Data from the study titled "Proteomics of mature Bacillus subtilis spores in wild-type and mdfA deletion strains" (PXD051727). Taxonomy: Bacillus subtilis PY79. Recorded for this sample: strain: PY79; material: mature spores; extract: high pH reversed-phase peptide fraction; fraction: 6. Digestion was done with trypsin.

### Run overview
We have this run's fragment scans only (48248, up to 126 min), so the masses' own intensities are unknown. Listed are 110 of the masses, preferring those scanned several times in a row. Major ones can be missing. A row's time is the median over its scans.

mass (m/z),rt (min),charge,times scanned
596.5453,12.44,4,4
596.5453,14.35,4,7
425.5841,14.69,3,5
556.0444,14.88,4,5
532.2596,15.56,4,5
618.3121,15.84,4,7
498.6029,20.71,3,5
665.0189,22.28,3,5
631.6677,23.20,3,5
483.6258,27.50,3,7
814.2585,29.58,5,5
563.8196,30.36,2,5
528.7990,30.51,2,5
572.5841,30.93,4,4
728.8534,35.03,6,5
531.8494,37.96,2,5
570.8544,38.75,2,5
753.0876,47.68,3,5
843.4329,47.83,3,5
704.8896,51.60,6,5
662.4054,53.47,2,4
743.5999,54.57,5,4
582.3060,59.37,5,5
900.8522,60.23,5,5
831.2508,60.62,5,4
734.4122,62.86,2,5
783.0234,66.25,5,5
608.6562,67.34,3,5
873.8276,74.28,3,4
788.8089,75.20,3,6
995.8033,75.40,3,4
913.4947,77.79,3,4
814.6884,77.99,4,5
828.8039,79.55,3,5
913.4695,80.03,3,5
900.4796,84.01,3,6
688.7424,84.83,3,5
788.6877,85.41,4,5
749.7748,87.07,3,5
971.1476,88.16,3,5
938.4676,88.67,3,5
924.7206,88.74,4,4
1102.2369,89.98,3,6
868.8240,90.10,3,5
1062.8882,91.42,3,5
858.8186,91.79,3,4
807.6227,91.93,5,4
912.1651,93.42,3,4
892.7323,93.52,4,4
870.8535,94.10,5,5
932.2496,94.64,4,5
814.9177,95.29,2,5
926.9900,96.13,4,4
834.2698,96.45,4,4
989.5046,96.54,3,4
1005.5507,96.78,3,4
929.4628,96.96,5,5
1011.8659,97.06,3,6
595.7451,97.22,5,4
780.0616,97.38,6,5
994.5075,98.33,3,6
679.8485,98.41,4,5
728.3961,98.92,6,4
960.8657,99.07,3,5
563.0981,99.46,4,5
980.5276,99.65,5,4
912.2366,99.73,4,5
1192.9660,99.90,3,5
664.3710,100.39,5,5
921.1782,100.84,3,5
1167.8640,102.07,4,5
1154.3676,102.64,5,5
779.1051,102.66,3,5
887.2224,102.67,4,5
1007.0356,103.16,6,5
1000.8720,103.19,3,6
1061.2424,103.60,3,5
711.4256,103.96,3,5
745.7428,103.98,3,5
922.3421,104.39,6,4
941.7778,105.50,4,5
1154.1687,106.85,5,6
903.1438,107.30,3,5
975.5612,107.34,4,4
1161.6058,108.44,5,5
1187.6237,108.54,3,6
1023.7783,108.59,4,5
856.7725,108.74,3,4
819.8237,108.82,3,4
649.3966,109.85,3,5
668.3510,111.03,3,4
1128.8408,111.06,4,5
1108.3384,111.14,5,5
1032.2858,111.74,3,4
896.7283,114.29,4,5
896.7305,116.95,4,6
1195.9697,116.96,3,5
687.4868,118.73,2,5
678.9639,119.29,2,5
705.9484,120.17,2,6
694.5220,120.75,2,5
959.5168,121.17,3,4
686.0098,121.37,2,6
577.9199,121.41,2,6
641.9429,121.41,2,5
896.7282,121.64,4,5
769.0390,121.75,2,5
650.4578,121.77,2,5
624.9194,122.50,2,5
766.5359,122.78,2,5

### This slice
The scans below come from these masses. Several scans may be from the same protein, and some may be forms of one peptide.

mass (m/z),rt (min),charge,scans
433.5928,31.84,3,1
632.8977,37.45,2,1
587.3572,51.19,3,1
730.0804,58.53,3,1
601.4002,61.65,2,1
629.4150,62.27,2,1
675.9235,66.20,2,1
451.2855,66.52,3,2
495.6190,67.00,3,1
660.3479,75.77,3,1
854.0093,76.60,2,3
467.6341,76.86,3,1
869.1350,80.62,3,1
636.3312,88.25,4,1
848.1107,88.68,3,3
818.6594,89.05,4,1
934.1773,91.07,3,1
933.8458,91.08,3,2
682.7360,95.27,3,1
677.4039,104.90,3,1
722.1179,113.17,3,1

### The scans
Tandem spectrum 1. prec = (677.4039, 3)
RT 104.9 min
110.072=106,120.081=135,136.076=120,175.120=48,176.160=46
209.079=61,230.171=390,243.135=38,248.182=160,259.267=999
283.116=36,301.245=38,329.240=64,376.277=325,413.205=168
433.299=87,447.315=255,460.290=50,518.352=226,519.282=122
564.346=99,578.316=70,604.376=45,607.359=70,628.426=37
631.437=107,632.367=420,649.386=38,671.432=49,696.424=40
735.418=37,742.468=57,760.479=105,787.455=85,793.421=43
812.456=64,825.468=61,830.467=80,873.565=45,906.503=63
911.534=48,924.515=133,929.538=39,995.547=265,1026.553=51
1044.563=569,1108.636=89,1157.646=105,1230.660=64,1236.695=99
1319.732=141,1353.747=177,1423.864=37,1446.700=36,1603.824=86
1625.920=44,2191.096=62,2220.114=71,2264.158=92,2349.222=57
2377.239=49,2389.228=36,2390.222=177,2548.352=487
Assignments: 230.171 [tag ion], 376.277 [y1], 413.205 [internal-PTVD], 447.315 [y2], 518.352 [y3], 519.282 [b3], 604.376 [a4], 631.437 [y4], 632.367 [b4], 742.468 [y5-H2O], 760.479 [y5], 812.456 [b6-H2O], 830.467 [b6], 873.565 [y6], 911.534 [b7-H2O], 929.538 [b7], 1026.553 [b8-H2O], 1044.563 [b8], 1157.646 [b9]
Proposed peptides:
#1 [TMT6plex]-TGMLPTVDIIELAAK[TMT6plex], 0.99

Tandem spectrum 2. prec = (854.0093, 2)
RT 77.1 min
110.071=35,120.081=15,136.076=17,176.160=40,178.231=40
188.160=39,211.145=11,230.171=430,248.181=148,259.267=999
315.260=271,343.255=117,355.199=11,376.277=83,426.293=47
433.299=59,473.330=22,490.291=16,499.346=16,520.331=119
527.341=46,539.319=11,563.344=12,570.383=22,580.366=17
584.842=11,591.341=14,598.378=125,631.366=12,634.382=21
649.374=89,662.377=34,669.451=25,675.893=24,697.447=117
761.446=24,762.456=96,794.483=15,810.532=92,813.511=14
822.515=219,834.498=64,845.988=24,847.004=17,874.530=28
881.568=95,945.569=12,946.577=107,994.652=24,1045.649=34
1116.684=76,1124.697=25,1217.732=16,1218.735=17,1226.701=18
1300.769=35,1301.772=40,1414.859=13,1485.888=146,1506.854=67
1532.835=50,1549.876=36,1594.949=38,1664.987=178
Assignments: 230.171 [tag ion], 315.260 [a1], 343.255 [b1], 376.277 [y1], 426.293 [b2-CH4SO], 433.299 [y2], 490.291 [b2], 520.331 [y3], 527.341 [b3-CH4SO], 563.344 [a3], 591.341 [b3], 598.378 [b4-CH4SO], 631.366 [y4-H2O], 634.382 [a4], 649.374 [y4], 662.377 [b4], 697.447 [b5-CH4SO], 761.446 [b5], 762.456 [y5], 810.532 [b6-CH4SO], 874.530 [b6], 881.568 [b7-CH4SO], 945.569 [b7], 946.577 [y7], 994.652 [b8-CH4SO], 1045.649 [y8], 1116.684 [y9], 1217.732 [y10], 1218.735 [y10 M+1], 1300.769 [y11-CH4SO], 1301.772 [y11-CH4SO M+1]
Proposed peptides:
#1 [TMT6plex]-IM[Oxidation]TAVLAIESGK[TMT6plex], 0.99

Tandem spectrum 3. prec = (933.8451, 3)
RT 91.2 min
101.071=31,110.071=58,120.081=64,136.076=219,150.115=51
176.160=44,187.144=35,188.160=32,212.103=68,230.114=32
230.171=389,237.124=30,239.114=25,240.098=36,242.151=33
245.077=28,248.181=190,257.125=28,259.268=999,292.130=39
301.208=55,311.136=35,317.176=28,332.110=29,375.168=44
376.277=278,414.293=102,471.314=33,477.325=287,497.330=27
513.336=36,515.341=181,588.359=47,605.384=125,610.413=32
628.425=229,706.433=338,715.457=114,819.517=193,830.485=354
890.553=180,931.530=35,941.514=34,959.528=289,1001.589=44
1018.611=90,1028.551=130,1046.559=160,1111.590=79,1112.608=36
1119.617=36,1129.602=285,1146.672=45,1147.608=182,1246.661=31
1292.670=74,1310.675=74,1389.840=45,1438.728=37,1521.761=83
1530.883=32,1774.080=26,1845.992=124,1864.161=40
Assignments: 101.071 [immonium Q], 136.076 [immonium Y], 212.103 [internal-QT-H2O], 230.114 [internal-QT], 230.171 [tag ion], 242.151 [internal-LQ], 245.077 [internal-DE], 257.125 [internal-QQ], 292.130 [internal-YQ], 301.208 [b1], 332.110 [internal-SDE], 376.277 [y1], 414.293 [b2], 477.325 [y2], 497.330 [b3-H2O], 515.341 [b3], 588.359 [y3-NH3], 605.384 [y3], 610.413 [b4-H2O], 628.425 [b4], 706.433 [y4], 715.457 [b5], 819.517 [y5], 830.485 [b6], 890.553 [y6], 931.530 [a7], 941.514 [b7-H2O], 959.528 [b7], 1001.589 [y7-NH3], 1018.611 [y7], 1028.551 [b8-H2O], 1046.559 [b8], 1119.617 [a9], 1129.602 [b9-H2O], 1146.672 [y8], 1147.608 [b9], 1292.670 [b10-H2O], 1310.675 [b10], 1438.728 [b11], 1521.761 [b12-H2O]
Proposed peptides:
#1 [TMT6plex]-ALTISDESTYQTLQQALTQTK[TMT6plex] isolated at M+1, 0.99

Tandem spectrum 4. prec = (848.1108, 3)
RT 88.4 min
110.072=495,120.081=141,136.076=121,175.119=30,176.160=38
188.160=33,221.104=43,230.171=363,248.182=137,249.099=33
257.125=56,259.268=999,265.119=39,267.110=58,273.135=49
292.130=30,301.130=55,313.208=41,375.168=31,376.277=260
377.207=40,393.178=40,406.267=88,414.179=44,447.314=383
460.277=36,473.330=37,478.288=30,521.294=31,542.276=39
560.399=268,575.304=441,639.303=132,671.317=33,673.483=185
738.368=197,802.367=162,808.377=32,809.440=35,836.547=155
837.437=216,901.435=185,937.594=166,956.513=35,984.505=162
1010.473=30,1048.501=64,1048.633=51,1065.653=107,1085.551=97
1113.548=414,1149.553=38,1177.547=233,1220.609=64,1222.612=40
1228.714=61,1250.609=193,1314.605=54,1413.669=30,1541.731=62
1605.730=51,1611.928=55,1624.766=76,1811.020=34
Assignments: 110.072 [immonium H], 120.081 [immonium F], 136.076 [immonium Y], 230.171 [tag ion], 249.099 [internal-EH-H2O], 265.119 [internal-TY], 267.110 [internal-EH], 273.135 [internal-HY-CO], 292.130 [internal-YQ], 301.130 [internal-HY], 375.168 [internal-YQT-H2O], 376.277 [y1], 377.207 [b1], 393.178 [internal-YQT], 414.179 [internal-FEH], 447.314 [y2], 460.277 [b2-CH4SO], 560.399 [y3], 575.304 [b3-CH4SO], 639.303 [b3], 673.483 [y4], 738.368 [b4-CH4SO], 802.367 [b4], 836.547 [y5], 837.437 [b5-CH4SO], 901.435 [b5], 937.594 [y6], 984.505 [b6-CH4SO], 1048.501 [b6], 1048.633 [y7-NH3], 1065.653 [y7], 1113.548 [b7-CH4SO], 1149.553 [a7], 1177.547 [b7], 1228.714 [y8], 1250.609 [b8-CH4SO], 1314.605 [b8], 1413.669 [b9-CH4SO], 1541.731 [b10-CH4SO], 1605.730 [b10]
Proposed peptides:
#1 [TMT6plex]-M[Oxidation]FN[Deamidated]YVFEHYQTYLIAK[TMT6plex], 0.95

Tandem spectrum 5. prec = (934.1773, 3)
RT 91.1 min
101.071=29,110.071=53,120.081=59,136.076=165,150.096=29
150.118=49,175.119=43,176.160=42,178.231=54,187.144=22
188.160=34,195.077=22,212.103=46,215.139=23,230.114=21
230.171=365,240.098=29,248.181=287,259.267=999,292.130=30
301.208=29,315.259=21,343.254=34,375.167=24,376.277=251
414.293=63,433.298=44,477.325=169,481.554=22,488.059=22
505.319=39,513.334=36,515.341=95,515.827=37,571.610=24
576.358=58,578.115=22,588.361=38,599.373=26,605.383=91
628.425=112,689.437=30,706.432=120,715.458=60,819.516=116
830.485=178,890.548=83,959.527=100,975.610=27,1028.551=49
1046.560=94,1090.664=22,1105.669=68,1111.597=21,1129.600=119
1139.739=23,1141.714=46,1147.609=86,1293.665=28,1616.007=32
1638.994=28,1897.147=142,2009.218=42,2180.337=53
Assignments: 101.071 [immonium Q], 136.076 [immonium Y], 230.171 [tag ion], 301.208 [b1], 376.277 [y1], 414.293 [b2], 477.325 [y2], 515.341 [b3], 588.361 [y3-NH3], 605.383 [y3], 628.425 [b4], 706.432 [y4], 715.458 [b5], 819.516 [y5], 830.485 [b6], 890.548 [y6], 959.527 [b7], 1028.551 [b8-H2O], 1046.560 [b8], 1129.600 [b9-H2O], 1147.609 [b9]
Proposed peptides:
#1 [TMT6plex]-ALTISDESTYQTLQQALTQTK[TMT6plex] isolated at M+2, 0.80
#2 [TMT6plex]-ALTISDESTYQTLQ[Deamidated]QALTQTK[TMT6plex] isolated at M+1, 0.05
#3 [TMT6plex]-ALTISDESTYQ[Deamidated]TLQQALTQTK[TMT6plex] isolated at M+1, 0.05
A deamidated peptide is hard to tell from a heavier isotope of the unmodified one.

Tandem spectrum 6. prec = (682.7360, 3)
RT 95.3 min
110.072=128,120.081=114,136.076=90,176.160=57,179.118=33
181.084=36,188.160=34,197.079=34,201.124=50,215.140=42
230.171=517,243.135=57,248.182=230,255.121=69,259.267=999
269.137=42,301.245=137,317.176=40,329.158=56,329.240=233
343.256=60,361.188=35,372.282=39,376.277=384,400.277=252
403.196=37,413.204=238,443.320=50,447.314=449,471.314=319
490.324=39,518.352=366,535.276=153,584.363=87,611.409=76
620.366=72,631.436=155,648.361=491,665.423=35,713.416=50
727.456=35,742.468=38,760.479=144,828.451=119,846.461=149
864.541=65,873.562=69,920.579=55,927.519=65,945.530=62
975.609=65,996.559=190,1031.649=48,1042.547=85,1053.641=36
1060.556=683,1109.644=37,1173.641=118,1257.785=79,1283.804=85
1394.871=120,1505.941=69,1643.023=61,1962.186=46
Against scan 1, this peptide measures about 16.00 Da heavier. The peaks in common include scan 1's y1, y2, y3, y4, y5 and y6. Moved by the same mass: scan 1's b3 to 535.276, b4 to 648.361, b6 to 846.461, b7 to 945.530, b8 to 1060.556.
Assignments: 230.171 [tag ion], 376.277 [y1], 413.204 [internal-PTVD], 447.314 [y2], 518.352 [y3], 535.276 [b3], 584.363 [b4-CH4SO], 620.366 [a4], 631.436 [y4], 648.361 [b4], 742.468 [y5-H2O], 760.479 [y5], 828.451 [b6-H2O], 846.461 [b6], 873.562 [y6], 927.519 [b7-H2O], 945.530 [b7], 996.559 [b8-CH4SO], 1042.547 [b8-H2O], 1060.556 [b8], 1109.644 [b9-CH4SO], 1173.641 [b9]
Proposed peptides:
#1 [TMT6plex]-TGM[Oxidation]LPTVDIIELAAK[TMT6plex], 0.99

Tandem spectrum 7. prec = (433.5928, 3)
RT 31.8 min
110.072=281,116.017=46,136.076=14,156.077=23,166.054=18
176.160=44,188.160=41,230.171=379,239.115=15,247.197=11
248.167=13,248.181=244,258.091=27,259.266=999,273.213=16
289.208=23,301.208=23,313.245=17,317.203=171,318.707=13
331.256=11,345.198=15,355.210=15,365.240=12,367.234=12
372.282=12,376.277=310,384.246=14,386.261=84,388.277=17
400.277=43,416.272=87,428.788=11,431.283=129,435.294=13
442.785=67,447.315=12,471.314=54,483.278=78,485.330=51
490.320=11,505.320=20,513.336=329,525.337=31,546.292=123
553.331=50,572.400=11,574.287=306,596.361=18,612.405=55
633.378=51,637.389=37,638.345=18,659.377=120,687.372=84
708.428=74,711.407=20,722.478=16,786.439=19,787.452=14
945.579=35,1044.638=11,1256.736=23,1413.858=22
Assignments: 110.072 [immonium H], 230.171 [tag ion], 289.208 [a1], 317.203 [b1], 376.277 [y1], 386.261 [a2], 483.278 [y6-NH3^2], 513.336 [y2], 546.292 [a3], 574.287 [b3], 612.405 [y3], 659.377 [a4], 687.372 [b4], 786.439 [b5]
Proposed peptides:
#1 [TMT6plex]-SPC[Carbamidomethyl]IVHK[TMT6plex], 0.99

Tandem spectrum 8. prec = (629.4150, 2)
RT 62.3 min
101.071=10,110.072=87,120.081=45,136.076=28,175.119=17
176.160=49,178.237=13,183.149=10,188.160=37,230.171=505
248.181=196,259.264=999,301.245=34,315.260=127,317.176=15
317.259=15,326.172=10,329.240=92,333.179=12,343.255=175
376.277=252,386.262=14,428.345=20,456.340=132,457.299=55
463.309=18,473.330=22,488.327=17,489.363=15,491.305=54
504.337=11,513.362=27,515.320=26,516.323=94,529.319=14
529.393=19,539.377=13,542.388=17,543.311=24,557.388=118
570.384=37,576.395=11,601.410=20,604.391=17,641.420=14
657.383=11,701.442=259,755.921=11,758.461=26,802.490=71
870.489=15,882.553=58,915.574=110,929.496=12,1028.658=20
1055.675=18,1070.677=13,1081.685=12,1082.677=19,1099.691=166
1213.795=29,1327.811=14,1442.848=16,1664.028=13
Assignments: 230.171 [tag ion], 315.260 [a1], 326.172 [internal-PID], 343.255 [b1], 376.277 [y1], 428.345 [a2], 456.340 [b2], 491.305 [y2], 529.393 [a3], 539.377 [b3-H2O], 557.388 [b3], 604.391 [y3], 701.442 [y4], 802.490 [y5], 882.553 [b6], 915.574 [y6]
Proposed peptides:
#1 [TMT6plex]-ILTPIDK[TMT6plex], 0.99

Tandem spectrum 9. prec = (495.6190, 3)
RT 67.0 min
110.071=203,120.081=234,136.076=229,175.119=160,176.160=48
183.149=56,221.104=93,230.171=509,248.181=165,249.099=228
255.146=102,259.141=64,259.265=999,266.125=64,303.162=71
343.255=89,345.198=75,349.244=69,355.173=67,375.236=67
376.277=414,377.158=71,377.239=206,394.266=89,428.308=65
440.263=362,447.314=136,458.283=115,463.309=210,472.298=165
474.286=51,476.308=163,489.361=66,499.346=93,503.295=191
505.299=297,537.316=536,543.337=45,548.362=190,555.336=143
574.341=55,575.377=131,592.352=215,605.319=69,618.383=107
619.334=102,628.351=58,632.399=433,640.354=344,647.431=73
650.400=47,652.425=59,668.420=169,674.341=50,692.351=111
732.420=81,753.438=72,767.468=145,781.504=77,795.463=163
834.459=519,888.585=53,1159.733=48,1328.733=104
Assignments: 110.071 [immonium H], 175.119 [y1], 230.171 [tag ion], 259.141 [y2-NH3], 343.255 [b1], 375.236 [y3], 472.298 [b2], 474.286 [prec-CH4SO^3], 503.295 [y4], 555.336 [b3-CH4SO], 619.334 [b3], 640.354 [y5], 668.420 [b4-CH4SO], 732.420 [b4], 753.438 [y6], 781.504 [b5-CH4SO]
Proposed peptides:
#1 [TMT6plex]-IEM[Oxidation]LLHQVTR, 0.90
Probably co-isolated: [TMT6plex]-FVVGYVESK[TMT6plex]/3 at m/z 495.96, with 376.277 [y1], 463.309 [y2], 476.308 [b2], 575.377 [b3], 592.352 [y3], 632.399 [b4], 795.463 [b5]

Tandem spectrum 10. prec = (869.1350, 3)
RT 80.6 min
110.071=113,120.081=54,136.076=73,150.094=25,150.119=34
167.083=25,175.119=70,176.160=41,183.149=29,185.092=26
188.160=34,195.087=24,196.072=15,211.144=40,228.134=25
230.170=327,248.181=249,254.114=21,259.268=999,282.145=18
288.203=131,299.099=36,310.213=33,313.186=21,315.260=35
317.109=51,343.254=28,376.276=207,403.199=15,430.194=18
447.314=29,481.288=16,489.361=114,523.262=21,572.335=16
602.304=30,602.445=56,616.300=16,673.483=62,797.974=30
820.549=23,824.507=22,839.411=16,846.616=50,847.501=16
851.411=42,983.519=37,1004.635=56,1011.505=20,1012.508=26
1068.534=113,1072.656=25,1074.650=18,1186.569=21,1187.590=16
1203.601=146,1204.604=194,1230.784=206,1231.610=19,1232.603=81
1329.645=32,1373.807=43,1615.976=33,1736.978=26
Assignments: 110.071 [immonium H], 120.081 [immonium F], 230.170 [tag ion], 315.260 [a1], 343.254 [b1], 376.276 [y1], 447.314 [y2], 481.288 [b7^2], 824.507 [b6]
Proposed peptides:
#1 [TMT6plex]-IPDIVGHM[Oxidation]EIM[Oxidation]FNDATIAK[TMT6plex], 0.90

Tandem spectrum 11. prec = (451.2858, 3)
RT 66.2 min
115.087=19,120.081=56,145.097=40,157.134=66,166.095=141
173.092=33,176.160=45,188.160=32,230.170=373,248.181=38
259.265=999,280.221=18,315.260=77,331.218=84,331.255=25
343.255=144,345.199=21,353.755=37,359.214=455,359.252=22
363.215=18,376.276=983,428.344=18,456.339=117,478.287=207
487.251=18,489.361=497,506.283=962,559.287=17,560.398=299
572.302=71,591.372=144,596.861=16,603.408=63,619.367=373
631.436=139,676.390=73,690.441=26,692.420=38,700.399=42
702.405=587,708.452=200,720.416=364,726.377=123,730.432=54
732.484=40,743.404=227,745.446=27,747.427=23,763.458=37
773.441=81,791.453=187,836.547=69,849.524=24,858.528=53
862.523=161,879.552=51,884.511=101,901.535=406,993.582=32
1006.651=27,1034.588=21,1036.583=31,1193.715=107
Assignments: 120.081 [immonium F], 145.097 [internal-TA-CO], 173.092 [internal-TA], 230.170 [tag ion], 331.218 [a1], 359.214 [b1], 359.252 [y1-NH3], 376.276 [y1], 478.287 [a2], 489.361 [y2], 506.283 [b2], 560.398 [y3], 591.372 [a3], 619.367 [b3], 631.436 [y4], 692.420 [a4], 702.405 [b4-H2O], 720.416 [b4], 732.484 [y5], 763.458 [a5], 773.441 [b5-H2O], 791.453 [b5]
Proposed peptides:
#1 [TMT6plex]-EFITAAIK[TMT6plex] isolated at M+1, 0.99

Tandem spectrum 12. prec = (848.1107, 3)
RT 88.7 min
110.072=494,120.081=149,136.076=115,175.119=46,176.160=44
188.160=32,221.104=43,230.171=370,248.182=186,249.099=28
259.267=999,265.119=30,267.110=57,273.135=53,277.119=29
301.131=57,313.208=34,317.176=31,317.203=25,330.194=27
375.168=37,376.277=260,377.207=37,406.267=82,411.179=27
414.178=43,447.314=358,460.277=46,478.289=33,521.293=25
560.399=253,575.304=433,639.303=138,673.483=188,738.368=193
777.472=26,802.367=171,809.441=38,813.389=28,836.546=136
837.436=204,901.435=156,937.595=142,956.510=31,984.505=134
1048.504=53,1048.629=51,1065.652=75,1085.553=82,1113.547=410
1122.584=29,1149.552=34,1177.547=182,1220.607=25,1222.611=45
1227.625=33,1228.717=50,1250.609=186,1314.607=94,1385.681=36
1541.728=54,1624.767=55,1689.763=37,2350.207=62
Same precursor as scan 4 and at about the same time. Recurring here: that scan's y1, y2, y3, y4, y5, y6, y7 and y8.
Assignments: 110.072 [immonium H], 120.081 [immonium F], 136.076 [immonium Y], 230.171 [tag ion], 249.099 [internal-EH-H2O], 265.119 [internal-TY], 267.110 [internal-EH], 273.135 [internal-HY-CO], 277.119 [internal-FE], 301.131 [internal-HY], 376.277 [y1], 377.207 [b1], 414.178 [internal-FEH], 447.314 [y2], 460.277 [b2-CH4SO], 560.399 [y3], 575.304 [b3-CH4SO], 639.303 [b3], 673.483 [y4], 738.368 [b4-CH4SO], 802.367 [b4], 836.546 [y5], 837.436 [b5-CH4SO], 901.435 [b5], 937.595 [y6], 984.505 [b6-CH4SO], 1048.504 [b6], 1048.629 [y7-NH3], 1065.652 [y7], 1113.547 [b7-CH4SO], 1149.552 [a7], 1177.547 [b7], 1228.717 [y8], 1250.609 [b8-CH4SO], 1314.607 [b8], 1541.728 [b10-CH4SO], 1689.763 [b11-NH3]
Proposed peptides:
#1 [TMT6plex]-M[Oxidation]FN[Deamidated]YVFEHYQTYLIAK[TMT6plex], 0.95

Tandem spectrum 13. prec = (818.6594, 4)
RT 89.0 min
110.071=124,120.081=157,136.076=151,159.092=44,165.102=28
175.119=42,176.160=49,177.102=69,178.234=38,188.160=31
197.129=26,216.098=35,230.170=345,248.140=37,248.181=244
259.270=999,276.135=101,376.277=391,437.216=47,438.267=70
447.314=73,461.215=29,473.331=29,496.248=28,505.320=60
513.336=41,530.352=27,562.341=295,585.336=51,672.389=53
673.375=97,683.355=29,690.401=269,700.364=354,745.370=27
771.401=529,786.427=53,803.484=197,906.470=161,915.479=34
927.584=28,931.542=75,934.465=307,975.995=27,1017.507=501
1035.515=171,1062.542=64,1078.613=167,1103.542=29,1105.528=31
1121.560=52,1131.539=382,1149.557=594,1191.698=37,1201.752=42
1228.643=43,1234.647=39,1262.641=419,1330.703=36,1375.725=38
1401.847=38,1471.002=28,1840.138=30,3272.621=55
Assignments: 110.071 [immonium H], 120.081 [immonium F], 136.076 [immonium Y], 230.170 [tag ion], 376.277 [y1], 683.355 [b12^2], 745.370 [b6], 915.479 [b8], 975.995 [b19^2], 1228.643 [b11]
Proposed peptides:
#1 [TMT6plex]-SGNDAAVAIAEHVGGSLDGFVYM[Oxidation]M[Oxidation]NQK[TMT6plex], 0.60
Probably co-isolated: [TMT6plex]-AHFDAYTNLIFQIQGEK[TMT6plex]/3 at m/z 818.45, with 438.267 [b2], 505.320 [y2], 562.341 [y3], 585.336 [b3], 690.401 [y4], 700.364 [b4], 771.401 [b5], 803.484 [y5], 931.542 [y6], 934.465 [b6], 1035.515 [b7], 1078.613 [y7], 1149.557 [b8], 1191.698 [y8], 1262.641 [b9], 1375.725 [b10]

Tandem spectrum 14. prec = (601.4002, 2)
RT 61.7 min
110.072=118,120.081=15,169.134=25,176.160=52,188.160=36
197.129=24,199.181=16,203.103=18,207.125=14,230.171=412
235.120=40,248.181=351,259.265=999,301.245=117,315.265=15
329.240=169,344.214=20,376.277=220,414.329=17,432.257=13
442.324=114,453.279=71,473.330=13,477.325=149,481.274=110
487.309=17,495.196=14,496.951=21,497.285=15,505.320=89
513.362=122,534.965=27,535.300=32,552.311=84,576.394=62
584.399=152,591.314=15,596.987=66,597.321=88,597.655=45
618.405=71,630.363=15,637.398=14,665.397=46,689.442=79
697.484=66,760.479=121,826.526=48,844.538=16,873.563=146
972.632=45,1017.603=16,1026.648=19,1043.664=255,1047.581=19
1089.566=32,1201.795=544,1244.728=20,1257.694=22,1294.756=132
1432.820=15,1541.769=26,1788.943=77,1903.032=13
Assignments: 230.171 [tag ion], 301.245 [a1], 329.240 [b1], 376.277 [y1], 414.329 [a2], 442.324 [b2], 487.309 [y2-H2O], 505.320 [y2], 513.362 [b3], 584.399 [b4], 618.405 [y3], 689.442 [y4], 697.484 [b5], 760.479 [y5], 826.526 [b6], 873.563 [y6], 1201.795 [prec]
Proposed peptides:
#1 [TMT6plex]-VLAAIEK[TMT6plex], 0.75
#2 [TMT6plex]-VLAALEK[TMT6plex], 0.25
These differ only by I and L, which have the same mass.

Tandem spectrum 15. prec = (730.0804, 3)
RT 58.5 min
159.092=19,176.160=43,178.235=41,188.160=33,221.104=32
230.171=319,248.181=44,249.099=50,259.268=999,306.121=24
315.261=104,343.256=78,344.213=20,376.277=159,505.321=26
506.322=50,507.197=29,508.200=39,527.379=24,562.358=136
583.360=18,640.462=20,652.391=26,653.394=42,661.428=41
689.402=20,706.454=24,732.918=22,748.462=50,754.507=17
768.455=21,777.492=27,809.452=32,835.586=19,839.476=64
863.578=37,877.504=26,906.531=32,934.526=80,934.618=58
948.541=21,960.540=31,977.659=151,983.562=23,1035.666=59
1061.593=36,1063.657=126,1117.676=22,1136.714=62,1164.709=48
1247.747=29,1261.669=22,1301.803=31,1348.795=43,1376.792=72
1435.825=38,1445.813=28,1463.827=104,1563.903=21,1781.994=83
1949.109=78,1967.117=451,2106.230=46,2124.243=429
Assignments: 159.092 [immonium W], 230.171 [tag ion], 315.261 [a1], 343.256 [b1], 376.277 [y1], 506.322 [b2], 562.358 [y2], 661.428 [y3], 748.462 [y4], 835.586 [a3], 863.578 [b3], 877.504 [y5], 934.618 [b4], 960.540 [y6-CH4SO], 1035.666 [a5], 1061.593 [y7-CH4SO], 1063.657 [b5], 1136.714 [a6], 1164.709 [b6], 1247.747 [b7-CH4SO], 1261.669 [y9-CH4SO], 1376.792 [b8-CH4SO], 1463.827 [b9-CH4SO], 1781.994 [y11-CH4SO]
Proposed peptides:
#1 [TMT6plex]-IYK[TMT6plex]AETM[Oxidation]ESVWK[TMT6plex], 0.99

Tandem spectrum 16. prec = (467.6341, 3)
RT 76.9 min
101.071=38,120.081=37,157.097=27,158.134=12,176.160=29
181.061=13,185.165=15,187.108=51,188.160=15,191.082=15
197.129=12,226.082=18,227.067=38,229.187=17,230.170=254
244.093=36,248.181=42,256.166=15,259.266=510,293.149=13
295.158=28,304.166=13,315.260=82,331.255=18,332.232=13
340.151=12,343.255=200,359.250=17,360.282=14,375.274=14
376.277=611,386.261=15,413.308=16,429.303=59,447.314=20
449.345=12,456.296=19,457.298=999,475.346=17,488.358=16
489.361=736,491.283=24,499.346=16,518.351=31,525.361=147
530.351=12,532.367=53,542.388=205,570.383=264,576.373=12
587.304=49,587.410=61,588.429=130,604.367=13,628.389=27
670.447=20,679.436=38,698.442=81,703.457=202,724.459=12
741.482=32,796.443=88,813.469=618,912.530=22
Assignments: 101.071 [immonium Q], 230.170 [tag ion], 244.093 [internal-QD], 315.260 [a1], 343.255 [b1], 359.250 [y1-NH3], 376.277 [y1], 429.303 [a2], 457.298 [b2], 489.361 [y2], 542.388 [a3], 570.383 [b3], 588.429 [y3], 670.447 [a4], 698.442 [b4], 703.457 [y4], 796.443 [b5-NH3], 813.469 [b5], 912.530 [b6]
Proposed peptides:
#1 [TMT6plex]-INIQDVLK[TMT6plex], 0.99

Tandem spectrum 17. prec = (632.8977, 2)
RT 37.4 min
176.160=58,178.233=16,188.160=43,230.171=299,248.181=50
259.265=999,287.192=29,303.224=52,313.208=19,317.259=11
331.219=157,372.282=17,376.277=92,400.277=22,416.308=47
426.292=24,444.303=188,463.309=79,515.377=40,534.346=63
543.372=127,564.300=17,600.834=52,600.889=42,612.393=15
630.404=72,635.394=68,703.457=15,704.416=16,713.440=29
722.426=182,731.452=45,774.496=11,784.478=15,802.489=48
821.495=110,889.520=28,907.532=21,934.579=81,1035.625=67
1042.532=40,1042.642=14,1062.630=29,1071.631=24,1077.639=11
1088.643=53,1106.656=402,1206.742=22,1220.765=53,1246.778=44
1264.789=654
Assignments: 230.171 [tag ion], 303.224 [a1], 331.219 [b1], 376.277 [y1], 416.308 [a2], 426.292 [b2-H2O], 444.303 [b2], 463.309 [y2], 515.377 [a3], 534.346 [y3], 543.372 [b3], 612.393 [b4-H2O], 630.404 [b4], 635.394 [y4], 703.457 [a5], 704.416 [y5-H2O], 713.440 [b5-H2O], 722.426 [y5], 731.452 [b5], 774.496 [a6], 784.478 [b6-H2O], 802.489 [b6], 821.495 [y6], 889.520 [b7], 934.579 [y7], 1264.789 [prec]
Proposed peptides:
#1 [TMT6plex]-TLVSTASK[TMT6plex], 0.99

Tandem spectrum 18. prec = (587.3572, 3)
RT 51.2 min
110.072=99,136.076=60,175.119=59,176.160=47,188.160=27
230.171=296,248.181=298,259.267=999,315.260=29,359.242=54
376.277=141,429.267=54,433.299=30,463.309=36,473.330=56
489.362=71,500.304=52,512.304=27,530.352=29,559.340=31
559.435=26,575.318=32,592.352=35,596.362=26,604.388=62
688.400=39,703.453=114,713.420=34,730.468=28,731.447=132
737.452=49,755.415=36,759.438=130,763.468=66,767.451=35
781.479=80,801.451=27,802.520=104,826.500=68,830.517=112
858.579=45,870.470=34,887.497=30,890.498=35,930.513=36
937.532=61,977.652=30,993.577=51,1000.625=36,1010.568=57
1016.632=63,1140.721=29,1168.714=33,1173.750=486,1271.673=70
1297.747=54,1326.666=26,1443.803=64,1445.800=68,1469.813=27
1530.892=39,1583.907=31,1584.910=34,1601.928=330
Assignments: 136.076 [immonium Y], 230.171 [tag ion], 315.260 [a1], 376.277 [y1], 463.309 [y2], 592.352 [y3], 755.415 [y4], 858.579 [b4], 1140.721 [a6], 1168.714 [b6], 1297.747 [b7]
Proposed peptides:
#1 [TMT6plex]-LK[TMT6plex]GTFYESK[TMT6plex], 0.90

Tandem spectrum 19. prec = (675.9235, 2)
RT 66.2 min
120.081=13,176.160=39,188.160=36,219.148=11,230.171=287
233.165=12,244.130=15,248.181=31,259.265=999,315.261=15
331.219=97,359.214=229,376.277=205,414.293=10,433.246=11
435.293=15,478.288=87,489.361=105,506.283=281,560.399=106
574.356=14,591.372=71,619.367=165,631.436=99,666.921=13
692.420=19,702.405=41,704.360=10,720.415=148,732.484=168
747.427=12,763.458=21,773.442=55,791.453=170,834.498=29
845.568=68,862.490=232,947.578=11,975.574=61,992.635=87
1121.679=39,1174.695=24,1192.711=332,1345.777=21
Assignments: 120.081 [immonium F], 230.171 [tag ion], 244.130 [internal-TAA], 331.219 [a1], 359.214 [b1], 376.277 [y1], 433.246 [internal-FITA], 478.288 [a2], 489.361 [y2], 506.283 [b2], 560.399 [y3], 591.372 [a3], 619.367 [b3], 631.436 [y4], 666.921 [prec-H2O^2], 692.420 [a4], 702.405 [b4-H2O], 720.415 [b4], 732.484 [y5], 763.458 [a5], 773.442 [b5-H2O], 791.453 [b5], 834.498 [a6], 845.568 [y6], 862.490 [b6], 947.578 [a7], 975.574 [b7], 992.635 [y7]
Proposed peptides:
#1 [TMT6plex]-EFITAAIK[TMT6plex], 0.99

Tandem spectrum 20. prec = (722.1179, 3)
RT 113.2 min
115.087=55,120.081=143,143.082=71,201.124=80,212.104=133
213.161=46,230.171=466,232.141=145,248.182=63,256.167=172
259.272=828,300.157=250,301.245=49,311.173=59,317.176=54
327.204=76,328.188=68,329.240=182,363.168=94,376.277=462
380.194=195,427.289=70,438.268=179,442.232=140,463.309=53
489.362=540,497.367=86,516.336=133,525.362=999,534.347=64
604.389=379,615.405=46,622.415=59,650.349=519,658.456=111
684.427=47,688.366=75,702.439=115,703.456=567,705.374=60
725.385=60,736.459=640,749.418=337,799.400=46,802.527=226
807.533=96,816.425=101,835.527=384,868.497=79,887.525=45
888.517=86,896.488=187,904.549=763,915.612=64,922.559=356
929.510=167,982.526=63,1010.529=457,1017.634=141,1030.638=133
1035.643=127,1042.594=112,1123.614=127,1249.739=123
Assignments: 201.124 [internal-SL], 212.104 [internal-PN], 213.161 [internal-LV], 230.171 [tag ion], 301.245 [a1], 311.173 [internal-VPN], 328.188 [internal-LVD], 329.240 [b1], 376.277 [y1], 489.362 [y2], 497.367 [a3], 525.362 [b3], 604.389 [y3], 622.415 [b4], 703.456 [y4], 736.459 [b5], 802.527 [y5], 807.533 [a6], 835.527 [b6], 904.549 [b7-H2O], 915.612 [y6], 922.559 [b7], 1017.634 [b8-H2O], 1030.638 [y7], 1035.643 [b8], 1249.739 [b10]
Proposed peptides:
#1 [TMT6plex]-VPVPNVSLVDLVVDLK[TMT6plex], 0.99

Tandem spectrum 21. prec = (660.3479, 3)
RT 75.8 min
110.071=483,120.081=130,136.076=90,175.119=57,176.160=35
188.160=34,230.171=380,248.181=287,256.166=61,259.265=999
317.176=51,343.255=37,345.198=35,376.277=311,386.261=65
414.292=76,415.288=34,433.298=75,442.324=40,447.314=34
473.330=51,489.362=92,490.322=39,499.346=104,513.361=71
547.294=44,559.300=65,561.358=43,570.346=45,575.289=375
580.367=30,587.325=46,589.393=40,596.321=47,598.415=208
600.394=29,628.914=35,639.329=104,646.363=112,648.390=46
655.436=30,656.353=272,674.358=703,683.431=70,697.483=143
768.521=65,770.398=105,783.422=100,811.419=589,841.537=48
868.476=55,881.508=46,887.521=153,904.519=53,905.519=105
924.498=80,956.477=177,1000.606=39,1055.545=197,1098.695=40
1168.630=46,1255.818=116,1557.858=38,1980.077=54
Assignments: 110.071 [immonium H], 175.119 [y1], 230.171 [tag ion], 345.198 [b1], 547.294 [a3], 559.300 [y4], 575.289 [b3], 596.321 [b8-H2O^2], 639.329 [y5-NH3], 646.363 [a4], 656.353 [y5], 674.358 [b4], 770.398 [y6], 783.422 [a5], 811.419 [b5], 924.498 [b6], 956.477 [y7], 1055.545 [y8], 1168.630 [y9]
Proposed peptides:
#1 [TMT6plex]-DTEVHIVWNPPWTR, 0.99

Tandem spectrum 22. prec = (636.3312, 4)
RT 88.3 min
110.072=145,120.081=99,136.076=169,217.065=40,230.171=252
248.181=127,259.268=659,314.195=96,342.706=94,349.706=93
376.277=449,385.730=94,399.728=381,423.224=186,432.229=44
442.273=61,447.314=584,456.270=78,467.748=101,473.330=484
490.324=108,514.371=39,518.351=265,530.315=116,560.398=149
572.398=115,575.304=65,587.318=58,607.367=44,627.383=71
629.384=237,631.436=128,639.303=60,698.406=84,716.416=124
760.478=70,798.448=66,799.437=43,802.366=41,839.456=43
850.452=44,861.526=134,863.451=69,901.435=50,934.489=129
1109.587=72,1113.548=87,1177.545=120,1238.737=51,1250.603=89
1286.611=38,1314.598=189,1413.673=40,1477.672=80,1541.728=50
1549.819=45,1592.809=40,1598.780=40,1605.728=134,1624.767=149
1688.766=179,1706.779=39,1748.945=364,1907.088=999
Same neutral mass as scan 12, in a different charge state and at about the same time. Recurring here: that scan's b3, b4, b5, b7, b8, y1, y2 and y3.
Assignments: 110.072 [immonium H], 120.081 [immonium F], 136.076 [immonium Y], 230.171 [tag ion], 376.277 [y1], 447.314 [y2], 560.398 [y3], 575.304 [b3-CH4SO], 639.303 [b3], 802.366 [b4], 901.435 [b5], 1113.548 [b7-CH4SO], 1177.545 [b7], 1250.603 [b8-CH4SO], 1286.611 [a8], 1314.598 [b8], 1413.673 [b9-CH4SO], 1477.672 [b9], 1541.728 [b10-CH4SO], 1605.728 [b10], 1688.766 [b11-H2O], 1706.779 [b11]
Proposed peptides:
#1 [TMT6plex]-M[Oxidation]FN[Deamidated]YVFEHYQTYLIAK[TMT6plex], 0.98

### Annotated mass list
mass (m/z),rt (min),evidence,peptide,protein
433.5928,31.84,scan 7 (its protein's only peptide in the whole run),[TMT6plex]-SPC[Carbamidomethyl]IVHK[TMT6plex],ywdH (rests on one peptide)
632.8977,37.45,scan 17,[TMT6plex]-TLVSTASK[TMT6plex],dacB
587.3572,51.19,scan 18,[TMT6plex]-LK[TMT6plex]GTFYESK[TMT6plex],dacB
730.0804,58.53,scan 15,[TMT6plex]-IYK[TMT6plex]AETM[Oxidation]ESVWK[TMT6plex],dacB
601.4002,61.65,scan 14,[TMT6plex]-VLAAIEK[TMT6plex] (I or L uncertain),gerKC
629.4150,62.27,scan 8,[TMT6plex]-ILTPIDK[TMT6plex],gerKC
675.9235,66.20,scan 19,[TMT6plex]-EFITAAIK[TMT6plex],pdxK
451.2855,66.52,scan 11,[TMT6plex]-EFITAAIK[TMT6plex] isolated at M+1,pdxK
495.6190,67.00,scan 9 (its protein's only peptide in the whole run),[TMT6plex]-IEM[Oxidation]LLHQVTR,ytfI (rests on one peptide)
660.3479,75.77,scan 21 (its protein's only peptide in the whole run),[TMT6plex]-DTEVHIVWNPPWTR,yitW (rests on one peptide)
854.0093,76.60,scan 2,[TMT6plex]-IM[Oxidation]TAVLAIESGK[TMT6plex],dacB
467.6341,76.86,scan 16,[TMT6plex]-INIQDVLK[TMT6plex],gerKC
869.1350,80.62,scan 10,[TMT6plex]-IPDIVGHM[Oxidation]EIM[Oxidation]FNDATIAK[TMT6plex],dacB
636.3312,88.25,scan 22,[TMT6plex]-M[Oxidation]FN[Deamidated]YVFEHYQTYLIAK[TMT6plex],dacB
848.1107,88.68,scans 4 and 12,[TMT6plex]-M[Oxidation]FN[Deamidated]YVFEHYQTYLIAK[TMT6plex],dacB
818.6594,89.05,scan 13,[TMT6plex]-SGNDAAVAIAEHVGGSLDGFVYM[Oxidation]M[Oxidation]NQK[TMT6plex] (uncertain),"dacB, if the peptide is right"
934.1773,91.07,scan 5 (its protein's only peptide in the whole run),[TMT6plex]-ALTISDESTYQTLQQALTQTK[TMT6plex] isolated at M+2 (uncertain),yhaP (rests on one peptide)
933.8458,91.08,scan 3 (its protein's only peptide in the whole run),[TMT6plex]-ALTISDESTYQTLQQALTQTK[TMT6plex] isolated at M+1,yhaP (rests on one peptide)
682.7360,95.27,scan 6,[TMT6plex]-TGM[Oxidation]LPTVDIIELAAK[TMT6plex],pdxK
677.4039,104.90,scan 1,[TMT6plex]-TGMLPTVDIIELAAK[TMT6plex],pdxK
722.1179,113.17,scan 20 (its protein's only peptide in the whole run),[TMT6plex]-VPVPNVSLVDLVVDLK[TMT6plex],gapB (rests on one peptide)

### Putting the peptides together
- Scans 1, 6, 11 and 19: 2 peptides of Pyridoxine kinase (pdxK, P39610). These scans cover residues 80-94 and 241-248 of its 271 residues.
- Scans 2, 4, 10, 12, 15, 17, 18 and 22: 6 peptides of D-alanyl-D-alanine carboxypeptidase DacB (dacB, P35150). These scans cover residues 64-75, 192-203, 230-237, 259-274, 281-289 and 328-346 of its 382 residues. Scan 13 may belong here too.
- Scans 8, 14 and 16: 3 peptides of Spore germination protein KC (gerKC, P49941). These scans cover residues 151-157, 180-187 and 320-326 of its 407 residues.